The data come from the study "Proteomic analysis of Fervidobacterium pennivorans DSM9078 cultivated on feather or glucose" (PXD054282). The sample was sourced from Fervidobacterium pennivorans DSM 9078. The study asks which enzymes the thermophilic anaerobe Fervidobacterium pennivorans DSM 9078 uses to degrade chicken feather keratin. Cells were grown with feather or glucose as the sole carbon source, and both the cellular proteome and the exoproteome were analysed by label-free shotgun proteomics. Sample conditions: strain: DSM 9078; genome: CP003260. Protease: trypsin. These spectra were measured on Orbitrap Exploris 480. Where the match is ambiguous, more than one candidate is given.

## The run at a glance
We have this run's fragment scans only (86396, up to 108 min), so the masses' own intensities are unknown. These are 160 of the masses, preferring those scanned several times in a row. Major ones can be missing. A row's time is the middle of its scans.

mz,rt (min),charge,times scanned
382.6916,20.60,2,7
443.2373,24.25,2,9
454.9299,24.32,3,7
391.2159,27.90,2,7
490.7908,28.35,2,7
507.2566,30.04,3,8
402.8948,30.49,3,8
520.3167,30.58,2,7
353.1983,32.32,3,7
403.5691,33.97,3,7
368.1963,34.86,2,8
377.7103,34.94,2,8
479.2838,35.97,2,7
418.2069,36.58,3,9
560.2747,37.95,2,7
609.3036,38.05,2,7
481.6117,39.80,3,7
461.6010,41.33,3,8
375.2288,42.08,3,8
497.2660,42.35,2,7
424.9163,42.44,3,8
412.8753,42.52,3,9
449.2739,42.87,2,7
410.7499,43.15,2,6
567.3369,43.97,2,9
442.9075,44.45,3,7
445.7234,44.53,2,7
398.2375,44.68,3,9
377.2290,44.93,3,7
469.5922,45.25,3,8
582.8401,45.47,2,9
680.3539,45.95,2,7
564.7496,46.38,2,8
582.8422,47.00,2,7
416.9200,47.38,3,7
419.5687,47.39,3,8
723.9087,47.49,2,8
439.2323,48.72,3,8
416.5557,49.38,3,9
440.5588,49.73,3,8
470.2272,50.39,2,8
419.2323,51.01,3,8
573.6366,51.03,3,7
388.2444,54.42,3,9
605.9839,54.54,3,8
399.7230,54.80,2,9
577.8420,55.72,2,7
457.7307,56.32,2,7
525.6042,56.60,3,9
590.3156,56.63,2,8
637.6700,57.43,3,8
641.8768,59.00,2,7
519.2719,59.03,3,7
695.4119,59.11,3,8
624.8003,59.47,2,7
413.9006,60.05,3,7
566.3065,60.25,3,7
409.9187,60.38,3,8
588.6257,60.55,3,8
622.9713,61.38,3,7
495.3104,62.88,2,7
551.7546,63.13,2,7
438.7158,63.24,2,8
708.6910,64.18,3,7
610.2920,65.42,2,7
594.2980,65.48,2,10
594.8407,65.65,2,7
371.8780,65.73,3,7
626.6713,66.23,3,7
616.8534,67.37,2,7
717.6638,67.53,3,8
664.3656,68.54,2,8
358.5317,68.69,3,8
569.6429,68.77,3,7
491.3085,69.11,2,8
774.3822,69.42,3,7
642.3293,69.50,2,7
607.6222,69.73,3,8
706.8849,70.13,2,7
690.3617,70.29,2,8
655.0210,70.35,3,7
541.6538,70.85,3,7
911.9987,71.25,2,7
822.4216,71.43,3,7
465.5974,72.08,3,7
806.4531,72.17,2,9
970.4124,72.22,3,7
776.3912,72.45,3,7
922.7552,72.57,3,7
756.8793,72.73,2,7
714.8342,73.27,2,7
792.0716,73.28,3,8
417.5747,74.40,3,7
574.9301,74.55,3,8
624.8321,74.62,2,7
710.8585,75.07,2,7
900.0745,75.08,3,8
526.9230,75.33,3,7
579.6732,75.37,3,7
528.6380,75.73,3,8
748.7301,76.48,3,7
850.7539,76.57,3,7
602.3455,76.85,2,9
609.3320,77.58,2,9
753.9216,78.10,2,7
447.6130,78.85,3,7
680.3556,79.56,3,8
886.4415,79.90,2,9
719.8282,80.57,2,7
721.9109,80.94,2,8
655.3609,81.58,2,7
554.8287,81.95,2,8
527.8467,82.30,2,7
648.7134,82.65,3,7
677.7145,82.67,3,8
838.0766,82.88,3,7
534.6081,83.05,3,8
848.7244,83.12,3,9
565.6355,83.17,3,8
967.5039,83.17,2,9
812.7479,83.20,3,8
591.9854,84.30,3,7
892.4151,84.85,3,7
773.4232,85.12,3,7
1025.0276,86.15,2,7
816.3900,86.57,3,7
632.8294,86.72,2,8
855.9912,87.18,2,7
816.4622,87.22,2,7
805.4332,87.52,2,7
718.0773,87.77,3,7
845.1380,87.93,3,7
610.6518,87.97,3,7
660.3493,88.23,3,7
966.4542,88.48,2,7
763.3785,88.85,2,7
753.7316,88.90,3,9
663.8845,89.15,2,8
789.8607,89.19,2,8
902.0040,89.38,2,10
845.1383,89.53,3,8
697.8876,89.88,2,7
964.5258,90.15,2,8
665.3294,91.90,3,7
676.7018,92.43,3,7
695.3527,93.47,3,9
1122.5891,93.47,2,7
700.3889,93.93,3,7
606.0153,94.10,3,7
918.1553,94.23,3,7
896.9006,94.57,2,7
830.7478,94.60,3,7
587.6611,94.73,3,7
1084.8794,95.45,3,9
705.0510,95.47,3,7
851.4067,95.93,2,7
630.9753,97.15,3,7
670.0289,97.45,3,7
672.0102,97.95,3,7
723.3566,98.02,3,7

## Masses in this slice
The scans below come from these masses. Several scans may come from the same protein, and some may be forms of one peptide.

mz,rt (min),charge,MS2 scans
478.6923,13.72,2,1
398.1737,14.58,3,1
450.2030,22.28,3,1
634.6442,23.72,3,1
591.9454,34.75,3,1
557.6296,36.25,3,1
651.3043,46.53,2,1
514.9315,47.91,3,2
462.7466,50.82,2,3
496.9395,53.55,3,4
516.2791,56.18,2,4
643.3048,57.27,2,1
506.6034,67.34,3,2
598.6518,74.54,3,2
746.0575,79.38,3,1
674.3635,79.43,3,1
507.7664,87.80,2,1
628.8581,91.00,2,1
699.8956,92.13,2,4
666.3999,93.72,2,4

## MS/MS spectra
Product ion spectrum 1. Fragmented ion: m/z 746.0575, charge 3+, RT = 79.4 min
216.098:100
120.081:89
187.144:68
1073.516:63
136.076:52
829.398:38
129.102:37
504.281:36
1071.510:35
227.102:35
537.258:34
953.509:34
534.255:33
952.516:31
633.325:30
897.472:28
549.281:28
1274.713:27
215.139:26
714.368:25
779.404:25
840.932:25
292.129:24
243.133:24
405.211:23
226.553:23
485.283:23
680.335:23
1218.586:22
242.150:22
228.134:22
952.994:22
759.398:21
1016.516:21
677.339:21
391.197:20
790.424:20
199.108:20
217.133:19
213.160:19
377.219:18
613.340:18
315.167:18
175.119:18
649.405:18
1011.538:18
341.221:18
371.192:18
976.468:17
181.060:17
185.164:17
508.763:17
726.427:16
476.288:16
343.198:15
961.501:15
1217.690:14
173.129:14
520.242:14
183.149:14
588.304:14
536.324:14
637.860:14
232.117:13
Top candidate: SQVQLYNEGPDDKIITFLR, high, 99%
Protein: Glucose-6-phosphate isomerase (pgi, H9UDI4)
What each peak is: b2 = 216.10, imm. F = 120.08, imm. Y = 136.08, internal-VQLY = 504.28, y15++ = 897.47, y11 = 1274.71, y14++ = 840.93, internal-QLY = 405.21, y16-NH3++ = 952.99, y13++ = 759.40, internal-LYN = 391.20, b3 = 315.17, y1 = 175.12, y5 = 649.41, internal-VQL = 341.22, y16++ = 961.50, y10 = 1217.69, internal-LYNE = 520.24, y4 = 536.32, y11++ = 637.86

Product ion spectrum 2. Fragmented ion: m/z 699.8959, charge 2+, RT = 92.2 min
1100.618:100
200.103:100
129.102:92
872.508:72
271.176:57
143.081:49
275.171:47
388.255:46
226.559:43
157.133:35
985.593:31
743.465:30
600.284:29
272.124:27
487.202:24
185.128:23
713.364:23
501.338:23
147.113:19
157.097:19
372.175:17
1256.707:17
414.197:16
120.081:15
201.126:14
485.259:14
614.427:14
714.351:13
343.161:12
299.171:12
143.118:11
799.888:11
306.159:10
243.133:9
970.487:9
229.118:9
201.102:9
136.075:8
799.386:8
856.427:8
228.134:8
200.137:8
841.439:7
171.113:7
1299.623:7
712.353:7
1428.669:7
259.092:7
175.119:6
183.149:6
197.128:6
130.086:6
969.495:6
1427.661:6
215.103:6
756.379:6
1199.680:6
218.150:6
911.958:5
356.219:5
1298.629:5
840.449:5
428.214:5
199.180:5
Top candidate: AAGVDIEELIIGAK, high, 99%
Protein: Glucose-6-phosphate isomerase (pgi, H9UDI4)
What each peak is: y10 = 1100.62, b3 = 200.10, y1-H2O = 129.10, y8 = 872.51, a4 = 271.18, b2 = 143.08, y3 = 275.17, y4 = 388.26, y9 = 985.59, y7 = 743.47, internal-GVD = 272.12, internal-DIEE = 487.20, y5 = 501.34, y1 = 147.11, internal-GV = 157.10, internal-IEE = 372.18, y12 = 1256.71, b5 = 414.20, y2-NH3 = 201.13, internal-IEEL = 485.26, y6 = 614.43, internal-AGVD = 343.16, b4 = 299.17, internal-IG-CO = 143.12, internal-IE = 243.13, internal-DI = 229.12, internal-AGV = 228.13, internal-IG = 171.11, internal-EE = 259.09, y1-NH3 = 130.09, internal-VD = 215.10, y11 = 1199.68, y2 = 218.15, internal-ELI = 356.22

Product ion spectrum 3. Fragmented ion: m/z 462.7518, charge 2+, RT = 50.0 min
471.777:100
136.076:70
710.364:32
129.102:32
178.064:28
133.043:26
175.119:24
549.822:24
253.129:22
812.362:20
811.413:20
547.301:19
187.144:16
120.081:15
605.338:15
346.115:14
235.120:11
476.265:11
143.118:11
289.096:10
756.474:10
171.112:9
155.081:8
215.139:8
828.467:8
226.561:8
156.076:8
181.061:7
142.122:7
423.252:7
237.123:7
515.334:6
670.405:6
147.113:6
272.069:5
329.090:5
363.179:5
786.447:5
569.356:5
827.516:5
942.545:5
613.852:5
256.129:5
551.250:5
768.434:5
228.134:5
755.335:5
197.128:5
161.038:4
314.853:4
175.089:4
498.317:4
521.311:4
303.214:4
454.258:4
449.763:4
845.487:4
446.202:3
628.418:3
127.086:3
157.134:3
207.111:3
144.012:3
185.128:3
Top candidate: ITYALMGR, high, 99%
Protein: Glucose-6-phosphate isomerase (pgi, H9UDI4)
What each peak is: imm. Y = 136.08, y6 = 710.36, y1 = 175.12, y7 = 811.41, y5 = 547.30, a2 = 187.14, y4 = 476.27, b2 = 215.14, y3 = 363.18, b2-H2O = 197.13

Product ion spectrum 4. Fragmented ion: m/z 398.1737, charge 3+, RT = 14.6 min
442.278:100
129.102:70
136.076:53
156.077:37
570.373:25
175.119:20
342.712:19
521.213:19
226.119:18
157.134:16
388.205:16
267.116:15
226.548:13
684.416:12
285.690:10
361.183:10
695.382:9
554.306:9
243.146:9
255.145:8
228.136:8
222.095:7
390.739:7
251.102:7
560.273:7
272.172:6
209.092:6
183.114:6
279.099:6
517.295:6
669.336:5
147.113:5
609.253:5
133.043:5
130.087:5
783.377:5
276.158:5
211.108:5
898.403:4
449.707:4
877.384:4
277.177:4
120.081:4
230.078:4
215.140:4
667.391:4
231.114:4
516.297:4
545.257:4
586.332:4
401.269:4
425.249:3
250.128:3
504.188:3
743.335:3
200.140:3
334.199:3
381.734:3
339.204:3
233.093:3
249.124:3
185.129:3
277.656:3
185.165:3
Top candidate: MYDNDGNKVH, fairly high, 90%
Protein: Glucose-6-phosphate isomerase (pgi, H9UDI4)
What each peak is: imm. Y = 136.08, y1 = 156.08, a2 = 267.12, y5 = 554.31, y2 = 255.15, y6 = 669.34, y7 = 783.38, y8 = 898.40, y8++ = 449.71, y5++ = 277.66

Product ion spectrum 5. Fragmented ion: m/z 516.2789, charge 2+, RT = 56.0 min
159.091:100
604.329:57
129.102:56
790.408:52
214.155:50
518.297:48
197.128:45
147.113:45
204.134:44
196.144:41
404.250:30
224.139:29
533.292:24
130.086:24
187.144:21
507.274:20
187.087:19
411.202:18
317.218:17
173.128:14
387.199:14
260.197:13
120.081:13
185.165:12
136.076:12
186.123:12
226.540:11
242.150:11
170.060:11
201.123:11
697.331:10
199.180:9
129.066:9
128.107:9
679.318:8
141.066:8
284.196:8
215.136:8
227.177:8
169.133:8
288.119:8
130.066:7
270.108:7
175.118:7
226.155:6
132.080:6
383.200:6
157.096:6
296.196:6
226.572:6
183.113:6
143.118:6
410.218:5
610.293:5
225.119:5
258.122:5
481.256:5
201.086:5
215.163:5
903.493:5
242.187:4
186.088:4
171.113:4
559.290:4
Top candidate: QLWAESLGK, high, 99%
Protein: Glucose-6-phosphate isomerase (pgi, H9UDI4)
What each peak is: imm. W = 159.09, y6 = 604.33, y1-H2O = 129.10, y7 = 790.41, a2 = 214.16, y1 = 147.11, y2 = 204.13, y4 = 404.25, b2-H2O = 224.14, y5 = 533.29, y1-NH3 = 130.09, parent-H2O++ = 507.27, b3-NH3 = 411.20, y3 = 317.22, internal-SL-CO = 173.13, y7-NH3++ = 387.20, y2-H2O = 186.12, b2 = 242.15, internal-SL = 201.12, b6-H2O = 697.33, internal-AES = 288.12, internal-AES-H2O = 270.11, internal-SL-H2O = 183.11, internal-LG-CO = 143.12, b3-H2O = 410.22, b5-H2O = 610.29, internal-WA = 258.12, b4-H2O = 481.26, internal-AE = 201.09, y8 = 903.49, internal-LG = 171.11

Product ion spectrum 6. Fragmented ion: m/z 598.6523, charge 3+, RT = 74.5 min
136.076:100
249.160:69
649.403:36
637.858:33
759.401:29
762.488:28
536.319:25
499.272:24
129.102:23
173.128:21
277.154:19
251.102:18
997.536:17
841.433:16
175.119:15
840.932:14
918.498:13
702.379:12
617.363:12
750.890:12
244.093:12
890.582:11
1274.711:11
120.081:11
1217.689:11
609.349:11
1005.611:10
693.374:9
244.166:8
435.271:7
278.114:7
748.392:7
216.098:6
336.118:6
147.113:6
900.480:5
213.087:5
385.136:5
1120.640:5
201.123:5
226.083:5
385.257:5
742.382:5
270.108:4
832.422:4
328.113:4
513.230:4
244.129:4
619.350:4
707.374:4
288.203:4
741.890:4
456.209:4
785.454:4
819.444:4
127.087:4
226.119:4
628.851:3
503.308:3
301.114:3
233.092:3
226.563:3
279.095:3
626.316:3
Compared with scan 1, the neutral mass is about 442.22 Da lighter. Shared peaks include that scan's y1, y4, y5, y10, y11, y11++, y13++ and y14++.
Top candidate: LYNEGPDDKIITFLR, high, 99%
Protein: Glucose-6-phosphate isomerase (pgi, H9UDI4)
What each peak is: imm. Y = 136.08, a2 = 249.16, y5 = 649.40, y11++ = 637.86, y13++ = 759.40, y6 = 762.49, y4 = 536.32, b2 = 277.15, y14++ iso1 = 841.43, y1 = 175.12, y14++ = 840.93, y12++ = 702.38, y13-NH3++ = 750.89, internal-NE = 244.09, y7 = 890.58, y11 = 1274.71, imm. F = 120.08, y10 = 1217.69, y10++ = 609.35, y8 = 1005.61, y12-H2O++ = 693.37, y3 = 435.27, internal-YN = 278.11, internal-NE-CO = 216.10, internal-PD = 213.09, internal-GPDD = 385.14, y9 = 1120.64, internal-NE-H2O = 226.08, internal-GPD = 270.11, y14-NH3++ = 832.42, internal-PDD = 328.11, internal-DK = 244.13, y2 = 288.20, internal-PDDK = 456.21, y11-H2O++ = 628.85, y8++ = 503.31, internal-NEG = 301.11

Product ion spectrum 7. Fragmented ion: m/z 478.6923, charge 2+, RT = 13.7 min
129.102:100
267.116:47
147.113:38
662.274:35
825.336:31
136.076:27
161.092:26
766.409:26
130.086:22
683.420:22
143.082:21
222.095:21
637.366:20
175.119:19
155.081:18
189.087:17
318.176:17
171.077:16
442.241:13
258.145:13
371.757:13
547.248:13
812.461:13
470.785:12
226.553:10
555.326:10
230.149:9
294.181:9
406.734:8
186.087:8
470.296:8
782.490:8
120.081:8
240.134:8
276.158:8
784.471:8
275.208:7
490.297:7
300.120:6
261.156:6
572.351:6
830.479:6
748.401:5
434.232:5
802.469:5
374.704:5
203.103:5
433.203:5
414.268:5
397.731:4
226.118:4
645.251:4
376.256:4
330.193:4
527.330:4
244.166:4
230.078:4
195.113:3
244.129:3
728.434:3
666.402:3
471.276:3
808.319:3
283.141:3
Compared with scan 4, this peptide measures about 236.13 Da lighter. Moved by the same mass: scan 4's y5 to 318.18 (y3 here), y6 to 433.20 (y4 here), y7 to 547.25 (y5 here), y8 to 662.27 (y6 here).
Top candidate: MYDNDGNK, high, 99%
Protein: Glucose-6-phosphate isomerase (pgi, H9UDI4)
What each peak is: y1-H2O = 129.10, a2 = 267.12, y1 = 147.11, y6 = 662.27, y7 = 825.34, imm. Y = 136.08, y1-NH3 = 130.09, y3 = 318.18, y5 = 547.25, y2 = 261.16, y4 = 433.20, y6-NH3 = 645.25, y2-NH3 = 244.13
Looks chimeric with: STEFNTKK (2+, m/z 477.75): b2 = 189.09, y2 = 275.21, y3 = 376.26, y4 = 490.30, y5 = 637.37, y6 = 766.41

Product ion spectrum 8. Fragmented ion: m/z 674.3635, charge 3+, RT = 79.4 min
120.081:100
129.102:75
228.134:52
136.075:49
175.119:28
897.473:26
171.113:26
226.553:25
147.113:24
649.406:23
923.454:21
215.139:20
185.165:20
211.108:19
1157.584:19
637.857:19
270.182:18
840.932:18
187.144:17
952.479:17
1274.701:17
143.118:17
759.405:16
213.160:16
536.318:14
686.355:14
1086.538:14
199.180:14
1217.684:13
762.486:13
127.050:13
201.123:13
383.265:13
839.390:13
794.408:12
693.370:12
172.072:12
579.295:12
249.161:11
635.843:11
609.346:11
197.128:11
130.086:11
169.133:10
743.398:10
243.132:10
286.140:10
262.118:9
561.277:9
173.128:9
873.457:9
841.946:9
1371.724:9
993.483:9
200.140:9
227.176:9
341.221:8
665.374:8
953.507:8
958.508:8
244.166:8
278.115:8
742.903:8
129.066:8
Against scan 1, this peptide measures about 215.08 Da lighter. Recurring here: that scan's y4, y5, y10, y11, y11++, y13++, y14++ and y15++.
Top candidate: VQLYNEGPDDKIITFLR, high, 99%
Protein: Glucose-6-phosphate isomerase (pgi, H9UDI4)
What each peak is: imm. F = 120.08, b2 = 228.13, imm. Y = 136.08, y1 = 175.12, y15++ = 897.47, y5 = 649.41, internal-IT = 215.14, b2-NH3 = 211.11, y11++ = 637.86, y14++ = 840.93, internal-IT-CO = 187.14, y11 = 1274.70, y13++ = 759.41, y4 = 536.32, internal-II-CO = 199.18, y10 = 1217.68, y6 = 762.49, y12-H2O++ = 693.37, y10++ = 609.35, internal-IT-H2O = 197.13, a2 = 200.14, internal-II = 227.18, b3 = 341.22, internal-YN = 278.12

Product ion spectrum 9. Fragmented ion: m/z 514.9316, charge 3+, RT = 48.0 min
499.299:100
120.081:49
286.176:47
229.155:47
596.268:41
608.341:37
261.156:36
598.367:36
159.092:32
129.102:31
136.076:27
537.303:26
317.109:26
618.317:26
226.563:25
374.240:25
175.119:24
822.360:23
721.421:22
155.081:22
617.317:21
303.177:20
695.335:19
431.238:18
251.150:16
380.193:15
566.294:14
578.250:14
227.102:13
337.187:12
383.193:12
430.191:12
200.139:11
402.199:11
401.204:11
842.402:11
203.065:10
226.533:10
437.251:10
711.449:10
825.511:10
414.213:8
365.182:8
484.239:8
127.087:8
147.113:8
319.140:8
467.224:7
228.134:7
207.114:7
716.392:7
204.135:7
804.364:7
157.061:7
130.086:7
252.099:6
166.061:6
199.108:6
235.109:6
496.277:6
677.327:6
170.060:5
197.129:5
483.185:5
Top candidate: IHESEPELAYLGGK, high, 99%
Protein: Glucose-6-phosphate isomerase (pgi, H9UDI4)
What each peak is: b5 = 596.27, y6 = 608.34, y3 = 261.16, y1-H2O = 129.10, imm. Y = 136.08, y5 = 537.30, y4 = 374.24, b7 = 822.36, y7 = 721.42, b2 = 251.15, b3 = 380.19, y1 = 147.11, b4 = 467.22, internal-LGG = 228.13, y2 = 204.14, y1-NH3 = 130.09, internal-HESE = 483.19

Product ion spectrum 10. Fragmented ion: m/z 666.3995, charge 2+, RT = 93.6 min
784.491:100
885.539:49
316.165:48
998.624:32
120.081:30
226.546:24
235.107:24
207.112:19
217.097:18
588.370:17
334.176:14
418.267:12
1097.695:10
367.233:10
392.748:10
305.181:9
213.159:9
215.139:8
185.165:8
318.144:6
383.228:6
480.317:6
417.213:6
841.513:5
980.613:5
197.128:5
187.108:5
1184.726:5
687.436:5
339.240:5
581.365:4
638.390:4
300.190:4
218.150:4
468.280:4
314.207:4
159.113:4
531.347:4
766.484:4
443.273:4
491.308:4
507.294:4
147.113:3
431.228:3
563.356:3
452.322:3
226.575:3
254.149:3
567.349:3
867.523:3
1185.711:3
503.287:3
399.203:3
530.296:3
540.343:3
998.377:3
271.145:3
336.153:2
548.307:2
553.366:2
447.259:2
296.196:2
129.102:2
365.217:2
Top candidate: FSVLTPVGLLSAK, high, 99%
Protein: Glucose-6-phosphate isomerase (pgi, H9UDI4)
What each peak is: y8 = 784.49, y9 = 885.54, b3-H2O = 316.17, y10 = 998.62, imm. F = 120.08, b2 = 235.11, a2 = 207.11, b2-H2O = 217.10, y6 = 588.37, b3 = 334.18, y4 = 418.27, y11 = 1097.70, internal-PVGL = 367.23, y8++ = 392.75, y3 = 305.18, internal-VL = 213.16, internal-LT = 215.14, internal-VL-CO = 185.17, internal-PVGLL = 480.32, y10-H2O = 980.61, internal-PV = 197.13, internal-SV = 187.11, y12 = 1184.73, y7 = 687.44, internal-SVL = 300.19, y2 = 218.15, internal-VLT = 314.21, internal-SV-CO = 159.11, y5 = 531.35, y8-H2O = 766.48, y9++ = 443.27, y1 = 147.11, internal-PVG = 254.15, internal-PVGLLS = 567.35, y9-H2O = 867.52, b5-H2O = 530.30, y11-H2O++ = 540.34, b5 = 548.31, b4 = 447.26, internal-VLT-H2O = 296.20, y1-H2O = 129.10

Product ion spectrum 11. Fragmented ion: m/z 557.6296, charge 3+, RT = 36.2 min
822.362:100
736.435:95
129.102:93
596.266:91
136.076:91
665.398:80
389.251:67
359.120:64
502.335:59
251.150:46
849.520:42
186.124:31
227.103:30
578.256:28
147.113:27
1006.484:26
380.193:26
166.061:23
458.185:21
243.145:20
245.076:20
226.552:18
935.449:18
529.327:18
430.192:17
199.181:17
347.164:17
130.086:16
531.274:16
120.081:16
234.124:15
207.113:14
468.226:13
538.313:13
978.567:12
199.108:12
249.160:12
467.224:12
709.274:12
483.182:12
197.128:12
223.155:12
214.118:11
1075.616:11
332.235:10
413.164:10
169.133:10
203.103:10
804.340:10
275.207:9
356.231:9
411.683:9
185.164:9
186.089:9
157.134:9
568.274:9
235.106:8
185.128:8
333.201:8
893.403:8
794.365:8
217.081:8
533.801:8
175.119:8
Compared with scan 9, the neutral mass is about 128.09 Da heavier. Shared peaks include scan 9's b2, b3, b4, b5, b7 and y1. Moved by the same mass: scan 9's y3 to 389.25 (y4 here), y4 to 502.34 (y5 here), y5 to 665.40 (y6 here), y6 to 736.44 (y7 here), y7 to 849.52 (y8 here).
Top candidate: IHESEPELAYLGGKK, high, 99%
Protein: Glucose-6-phosphate isomerase (pgi, H9UDI4)
What each peak is: b7 = 822.36, y7 = 736.44, y1-H2O = 129.10, b5 = 596.27, imm. Y = 136.08, y6 = 665.40, y4 = 389.25, y5 = 502.34, b2 = 251.15, y8 = 849.52, internal-GK = 186.12, internal-EP = 227.10, b5-H2O = 578.26, y1 = 147.11, b9 = 1006.48, b3 = 380.19, internal-GGK = 243.15, b8 = 935.45, b6++ = 347.16, y1-NH3 = 130.09, internal-AY-CO = 207.11, b8++ = 468.23, y10++ = 538.31, y9 = 978.57, internal-EP-CO = 199.11, b4 = 467.22, internal-HESE = 483.18, a2 = 223.16, y10 = 1075.62, y2 = 275.21, internal-LGGK = 356.23, b7++ = 411.68, internal-LA-CO = 157.13, a5 = 568.27, internal-AY = 235.11, internal-LA = 185.13, y6++ = 333.20, a7 = 794.37, internal-ES = 217.08

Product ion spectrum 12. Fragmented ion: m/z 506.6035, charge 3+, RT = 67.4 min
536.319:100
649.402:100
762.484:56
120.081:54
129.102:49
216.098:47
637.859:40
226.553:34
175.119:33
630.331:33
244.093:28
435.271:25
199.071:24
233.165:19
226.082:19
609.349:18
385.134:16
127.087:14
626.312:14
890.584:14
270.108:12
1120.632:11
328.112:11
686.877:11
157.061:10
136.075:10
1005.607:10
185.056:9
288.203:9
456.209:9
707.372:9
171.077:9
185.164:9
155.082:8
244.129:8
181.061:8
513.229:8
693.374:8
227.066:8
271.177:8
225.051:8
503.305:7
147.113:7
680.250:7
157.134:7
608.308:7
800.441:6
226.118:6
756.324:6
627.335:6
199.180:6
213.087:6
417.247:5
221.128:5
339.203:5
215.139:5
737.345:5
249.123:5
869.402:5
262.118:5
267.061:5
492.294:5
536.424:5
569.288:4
Against scan 6, the neutral mass is about 276.15 Da lighter. Shared peaks include that scan's y5, y6, y7, y8, y8++, y9, y10++ and y11++.
Top candidate: NEGPDDKIITFLR, high, 99%
Protein: Glucose-6-phosphate isomerase (pgi, H9UDI4)
What each peak is: y4 = 536.32, y5 = 649.40, y6 = 762.48, imm. F = 120.08, a2 = 216.10, y11++ = 637.86, y1 = 175.12, b2 = 244.09, y3 = 435.27, b2-H2O = 226.08, y10++ = 609.35, internal-GPDD = 385.13, internal-GP-CO = 127.09, y7 = 890.58, internal-GPD = 270.11, y9 = 1120.63, internal-PDD = 328.11, y8 = 1005.61, y2 = 288.20, internal-PDDK = 456.21, internal-GP = 155.08, internal-DK = 244.13, y12-H2O++ = 693.37, b2-NH3 = 227.07, y2-NH3 = 271.18, y8++ = 503.31, internal-PD = 213.09, internal-TF-CO = 221.13, internal-IT = 215.14, internal-TF = 249.12, b8 = 869.40

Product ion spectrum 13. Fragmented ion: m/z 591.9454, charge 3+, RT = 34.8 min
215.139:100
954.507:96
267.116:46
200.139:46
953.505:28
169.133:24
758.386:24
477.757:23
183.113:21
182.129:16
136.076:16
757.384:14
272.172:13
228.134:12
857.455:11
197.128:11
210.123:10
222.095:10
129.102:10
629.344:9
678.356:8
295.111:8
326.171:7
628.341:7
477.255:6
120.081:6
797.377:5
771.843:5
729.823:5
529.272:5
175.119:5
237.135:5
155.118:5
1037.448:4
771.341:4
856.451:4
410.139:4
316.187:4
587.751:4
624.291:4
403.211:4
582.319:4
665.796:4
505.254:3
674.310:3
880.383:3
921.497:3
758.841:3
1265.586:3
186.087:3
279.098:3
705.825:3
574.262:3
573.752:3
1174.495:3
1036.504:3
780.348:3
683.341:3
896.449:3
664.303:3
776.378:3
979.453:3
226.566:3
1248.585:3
Top candidate: MYDNDGNKVHVGQTPV, fairly high, 90%
Protein: Glucose-6-phosphate isomerase (pgi, H9UDI4)
What each peak is: y2 = 215.14, a2 = 267.12, imm. Y = 136.08, y2-H2O = 197.13, b2 = 295.11, b14-NH3++ = 771.84, b13++ = 729.82, b14-H2O++ = 771.34, b3 = 410.14, y3 = 316.19, b10++ = 587.75, y6-H2O = 582.32, b12++ = 665.80, b10 = 1174.50, b14++ = 780.35

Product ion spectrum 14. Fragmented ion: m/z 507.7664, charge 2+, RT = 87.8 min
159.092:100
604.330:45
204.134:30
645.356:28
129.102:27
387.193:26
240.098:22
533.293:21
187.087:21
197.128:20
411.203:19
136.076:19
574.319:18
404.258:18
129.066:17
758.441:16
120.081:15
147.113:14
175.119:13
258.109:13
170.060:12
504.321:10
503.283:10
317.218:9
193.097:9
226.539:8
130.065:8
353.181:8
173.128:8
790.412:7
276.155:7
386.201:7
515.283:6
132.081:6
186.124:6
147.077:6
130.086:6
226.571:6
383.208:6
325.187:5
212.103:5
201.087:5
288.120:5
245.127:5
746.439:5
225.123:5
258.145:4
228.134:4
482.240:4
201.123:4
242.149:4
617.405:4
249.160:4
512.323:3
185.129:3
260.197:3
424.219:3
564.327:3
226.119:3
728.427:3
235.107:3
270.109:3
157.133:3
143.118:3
Compared with scan 5, this peptide measures about 17.03 Da lighter. Recurring here: scan 5's y1, y2, y3, y5, y6 and y7. Shifted by that mass: scan 5's b2 to 225.12.
Top candidate: [Gln->pyro-Glu]-QLWAESLGK, high, 99%
Protein: Glucose-6-phosphate isomerase (pgi, H9UDI4)
What each peak is: imm. W = 159.09, y6 = 604.33, y2 = 204.13, y1-H2O = 129.10, y7-NH3++ = 387.19, y5 = 533.29, a2 = 197.13, b3 = 411.20, y1 = 147.11, y3 = 317.22, internal-SL-CO = 173.13, y7 = 790.41, y5-H2O = 515.28, y2-H2O = 186.12, y1-NH3 = 130.09, a3 = 383.21, internal-AE = 201.09, internal-AES = 288.12, b2 = 225.12, y5-H2O++ = 258.15, b4 = 482.24, internal-SL = 201.12, internal-AES-H2O = 270.11

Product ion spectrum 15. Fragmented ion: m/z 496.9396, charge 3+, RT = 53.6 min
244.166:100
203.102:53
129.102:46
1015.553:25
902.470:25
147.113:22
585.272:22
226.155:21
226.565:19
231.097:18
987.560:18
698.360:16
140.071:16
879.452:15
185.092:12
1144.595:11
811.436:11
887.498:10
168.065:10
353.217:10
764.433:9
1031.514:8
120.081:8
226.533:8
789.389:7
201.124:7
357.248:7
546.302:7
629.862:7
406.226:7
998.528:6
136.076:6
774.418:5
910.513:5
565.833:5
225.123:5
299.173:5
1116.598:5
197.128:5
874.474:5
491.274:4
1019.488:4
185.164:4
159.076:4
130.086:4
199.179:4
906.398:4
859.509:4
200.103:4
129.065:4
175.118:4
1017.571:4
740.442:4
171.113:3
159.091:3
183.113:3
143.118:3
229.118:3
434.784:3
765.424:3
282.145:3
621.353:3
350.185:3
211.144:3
Top candidate: TEQFDREIIIPK, high, 99%
Protein: Glucose-6-phosphate isomerase (pgi, H9UDI4)
What each peak is: y2 = 244.17, a2 = 203.10, y1-H2O = 129.10, y1 = 147.11, y2-H2O = 226.16, b2 = 231.10, imm. F = 120.08, y3 = 357.25, y10++ = 629.86, y9++ = 565.83, b8 = 1019.49, y1-NH3 = 130.09, b7 = 906.40, y7++ = 434.78, y10-NH3++ = 621.35

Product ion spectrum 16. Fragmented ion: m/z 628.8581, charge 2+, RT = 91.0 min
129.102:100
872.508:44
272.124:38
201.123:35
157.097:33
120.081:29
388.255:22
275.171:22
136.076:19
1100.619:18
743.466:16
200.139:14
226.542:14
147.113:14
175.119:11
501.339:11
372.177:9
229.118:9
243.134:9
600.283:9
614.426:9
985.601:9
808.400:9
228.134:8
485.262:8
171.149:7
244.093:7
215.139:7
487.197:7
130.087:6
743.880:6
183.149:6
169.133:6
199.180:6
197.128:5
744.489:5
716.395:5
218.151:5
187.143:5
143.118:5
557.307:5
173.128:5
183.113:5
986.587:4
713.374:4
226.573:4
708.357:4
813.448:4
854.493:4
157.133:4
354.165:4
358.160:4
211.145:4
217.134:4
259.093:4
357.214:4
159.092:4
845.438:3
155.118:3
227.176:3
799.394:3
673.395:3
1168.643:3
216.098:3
Relative to scan 2, the neutral mass is about 142.08 Da lighter. Recurring here: that scan's y3, y4, y5, y6, y7, y8, y9 and y10. Moved by the same mass: scan 2's b4 to 157.10 (b2 here), b5 to 272.12 (b3 here).
Top candidate: GVDIEELIIGAK, high, 99%
Protein: Glucose-6-phosphate isomerase (pgi, H9UDI4)
What each peak is: a2 = 129.10, y8 = 872.51, b3 = 272.12, y2-NH3 = 201.12, b2 = 157.10, y4 = 388.26, y3 = 275.17, y10 = 1100.62, y7 = 743.47, y2-H2O = 200.14, y1 = 147.11, y5 = 501.34, internal-IEE = 372.18, internal-DI = 229.12, internal-IE = 243.13, y6 = 614.43, y9 = 985.60, internal-IEEL = 485.26, internal-IE-CO = 215.14, y1-NH3 = 130.09, internal-LI-CO = 199.18, y2 = 218.15, y8-H2O = 854.49, internal-IEE-H2O = 354.17, internal-DIE = 358.16, internal-EE = 259.09, internal-LI = 227.18

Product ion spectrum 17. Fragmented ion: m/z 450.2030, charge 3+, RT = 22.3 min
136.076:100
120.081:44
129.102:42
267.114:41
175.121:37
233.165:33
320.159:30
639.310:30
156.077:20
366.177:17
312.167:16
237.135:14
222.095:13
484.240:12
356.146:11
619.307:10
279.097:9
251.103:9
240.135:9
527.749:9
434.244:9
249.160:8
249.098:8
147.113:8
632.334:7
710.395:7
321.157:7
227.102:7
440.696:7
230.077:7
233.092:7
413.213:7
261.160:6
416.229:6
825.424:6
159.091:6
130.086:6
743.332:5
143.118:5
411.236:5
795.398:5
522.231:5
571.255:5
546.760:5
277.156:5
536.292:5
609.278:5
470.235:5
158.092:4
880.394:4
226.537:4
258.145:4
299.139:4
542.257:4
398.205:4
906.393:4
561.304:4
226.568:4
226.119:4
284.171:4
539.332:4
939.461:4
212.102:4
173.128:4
Compared with scan 4, this peptide measures about 156.09 Da heavier. Moved by the same mass: that scan's y1 to 312.17 (y3 here), y2 to 411.24 (y4 here), y5 to 710.40 (y7 here), y6 to 825.42 (y8 here), y7 to 939.46 (y9 here).
Top candidate: MYDNDGNKVHVG, high, 98%
Protein: Glucose-6-phosphate isomerase (pgi, H9UDI4)
What each peak is: imm. Y = 136.08, a2 = 267.11, y3 = 312.17, y10++ = 527.75, y7 = 710.40, y8++ = 413.21, y8 = 825.42, y4 = 411.24, y11++ = 609.28, y9++ = 470.24, y5 = 539.33, y9 = 939.46

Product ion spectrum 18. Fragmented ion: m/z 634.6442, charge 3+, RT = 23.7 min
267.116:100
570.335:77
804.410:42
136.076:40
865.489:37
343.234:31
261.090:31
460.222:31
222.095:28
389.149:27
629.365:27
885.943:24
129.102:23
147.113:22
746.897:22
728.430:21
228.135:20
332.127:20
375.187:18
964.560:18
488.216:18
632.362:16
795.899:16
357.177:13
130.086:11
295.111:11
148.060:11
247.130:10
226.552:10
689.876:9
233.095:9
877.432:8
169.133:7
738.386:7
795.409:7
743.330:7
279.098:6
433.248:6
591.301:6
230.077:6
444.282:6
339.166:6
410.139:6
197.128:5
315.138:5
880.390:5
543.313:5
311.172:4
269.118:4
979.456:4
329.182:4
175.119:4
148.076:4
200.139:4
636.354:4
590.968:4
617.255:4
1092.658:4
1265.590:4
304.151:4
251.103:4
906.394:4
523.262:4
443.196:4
Compared with scan 13, the neutral mass is about 128.10 Da heavier. The peaks in common include that scan's b2 and b3. Shifted by that mass: scan 13's y2 to 343.23 (y3 here), y3 to 444.28 (y4 here).
Top candidate: MYDNDGNKVHVGQTPVK, high, 99%
Protein: Glucose-6-phosphate isomerase (pgi, H9UDI4)
What each peak is: a2 = 267.12, y15++ = 804.41, imm. Y = 136.08, y8 = 865.49, y3 = 343.23, y6 = 629.37, y16++ = 885.94, y1-H2O = 129.10, y1 = 147.11, y14++ = 746.90, y7 = 728.43, y9 = 964.56, y12++ = 632.36, y15-NH3++ = 795.90, y1-NH3 = 130.09, b2 = 295.11, y13++ = 689.88, y16-NH3++ = 877.43, internal-PV-CO = 169.13, y14-NH3++ = 738.39, y15-H2O++ = 795.41, internal-YD = 279.10, y8++ = 433.25, y16+++ iso1 = 591.30, internal-DN = 230.08, y4 = 444.28, b3 = 410.14, internal-PV = 197.13, y16+++ = 590.97, y10 = 1092.66, internal-YD-CO = 251.10

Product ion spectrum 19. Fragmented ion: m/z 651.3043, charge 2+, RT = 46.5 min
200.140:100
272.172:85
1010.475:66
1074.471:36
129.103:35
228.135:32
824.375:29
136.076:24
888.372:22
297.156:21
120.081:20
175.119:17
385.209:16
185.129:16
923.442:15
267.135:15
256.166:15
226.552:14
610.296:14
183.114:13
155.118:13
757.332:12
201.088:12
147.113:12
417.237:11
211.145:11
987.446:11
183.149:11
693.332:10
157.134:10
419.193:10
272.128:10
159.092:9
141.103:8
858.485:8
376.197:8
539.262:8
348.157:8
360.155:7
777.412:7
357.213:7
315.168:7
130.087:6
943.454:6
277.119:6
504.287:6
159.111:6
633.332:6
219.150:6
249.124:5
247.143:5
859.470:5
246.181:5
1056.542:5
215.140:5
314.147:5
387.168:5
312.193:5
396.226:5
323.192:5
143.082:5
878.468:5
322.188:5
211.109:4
Top candidate: NISVMM[Oxidation]AYSNR, high, 98%
Protein: Glucose-6-phosphate isomerase (pgi, H9UDI4)
What each peak is: a2 = 200.14, y9-CH4SO = 1010.48, y9 = 1074.47, b2 = 228.14, y7-CH4SO = 824.38, imm. Y = 136.08, y7 = 888.37, b3-H2O = 297.16, y1 = 175.12, y8-CH4SO = 923.44, y5 = 610.30, y6 = 757.33, y8 = 987.45, y6-CH4SO = 693.33, y3 = 376.20, y4 = 539.26, b3 = 315.17, b4-H2O = 396.23, b2-NH3 = 211.11

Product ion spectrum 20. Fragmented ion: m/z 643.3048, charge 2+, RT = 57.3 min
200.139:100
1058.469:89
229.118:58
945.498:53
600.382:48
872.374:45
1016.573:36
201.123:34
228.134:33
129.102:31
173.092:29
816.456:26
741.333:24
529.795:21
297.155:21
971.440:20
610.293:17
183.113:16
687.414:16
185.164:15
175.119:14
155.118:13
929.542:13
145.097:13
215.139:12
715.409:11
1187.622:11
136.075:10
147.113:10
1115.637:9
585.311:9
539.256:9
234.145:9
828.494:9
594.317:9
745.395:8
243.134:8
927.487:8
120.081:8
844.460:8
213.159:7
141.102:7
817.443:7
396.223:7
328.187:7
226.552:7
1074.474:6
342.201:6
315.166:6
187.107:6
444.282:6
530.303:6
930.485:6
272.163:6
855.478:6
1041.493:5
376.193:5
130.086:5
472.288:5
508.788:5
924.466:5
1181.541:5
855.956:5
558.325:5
Compared with scan 19, the neutral mass is about 16.00 Da lighter. The peaks in common include that scan's b2, b3, y1, y3, y4 and y5. Moved by the same mass: scan 19's y6 to 741.33, y7 to 872.37, y8 to 971.44, y9 to 1058.47.
Top candidate: NISVMMAYSNR, high, 99%
Protein: Glucose-6-phosphate isomerase (pgi, H9UDI4)
What each peak is: a2 = 200.14, y9 = 1058.47, y7 = 872.37, b2 = 228.13, y6 = 741.33, b3-H2O = 297.16, y8 = 971.44, y5 = 610.29, y1 = 175.12, imm. Y = 136.08, y4 = 539.26, b4-H2O = 396.22, b3 = 315.17, y3 = 376.19

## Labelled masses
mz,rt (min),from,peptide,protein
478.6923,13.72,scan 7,MYDNDGNK,pgi
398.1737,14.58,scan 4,MYDNDGNKVH,pgi
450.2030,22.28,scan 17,MYDNDGNKVHVG,pgi
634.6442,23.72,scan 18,MYDNDGNKVHVGQTPVK,pgi
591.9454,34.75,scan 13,MYDNDGNKVHVGQTPV,pgi
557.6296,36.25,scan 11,IHESEPELAYLGGKK,pgi
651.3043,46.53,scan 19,NISVMM[Oxidation]AYSNR,pgi
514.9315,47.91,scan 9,IHESEPELAYLGGK,pgi
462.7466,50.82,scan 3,ITYALMGR,pgi
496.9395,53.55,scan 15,TEQFDREIIIPK,pgi
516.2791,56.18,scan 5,QLWAESLGK,pgi
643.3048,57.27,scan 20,NISVMMAYSNR,pgi
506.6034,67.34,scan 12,NEGPDDKIITFLR,pgi
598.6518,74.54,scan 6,LYNEGPDDKIITFLR,pgi
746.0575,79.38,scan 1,SQVQLYNEGPDDKIITFLR,pgi
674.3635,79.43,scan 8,VQLYNEGPDDKIITFLR,pgi
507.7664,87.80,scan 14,[Gln->pyro-Glu]-QLWAESLGK,pgi
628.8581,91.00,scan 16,GVDIEELIIGAK,pgi
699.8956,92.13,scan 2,AAGVDIEELIIGAK,pgi
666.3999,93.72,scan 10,FSVLTPVGLLSAK,pgi

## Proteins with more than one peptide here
- Scans 1, 2, 3, 4, 5, 6, 7, 8, 9, 10, 11, 12, 13, 14, 15, 16, 17, 18, 19 and 20: 18 peptides of Glucose-6-phosphate isomerase (pgi, H9UDI4). These scans cover residues 200-226, 258-268, 278-303, 312-357 and 427-434 of its 453 residues.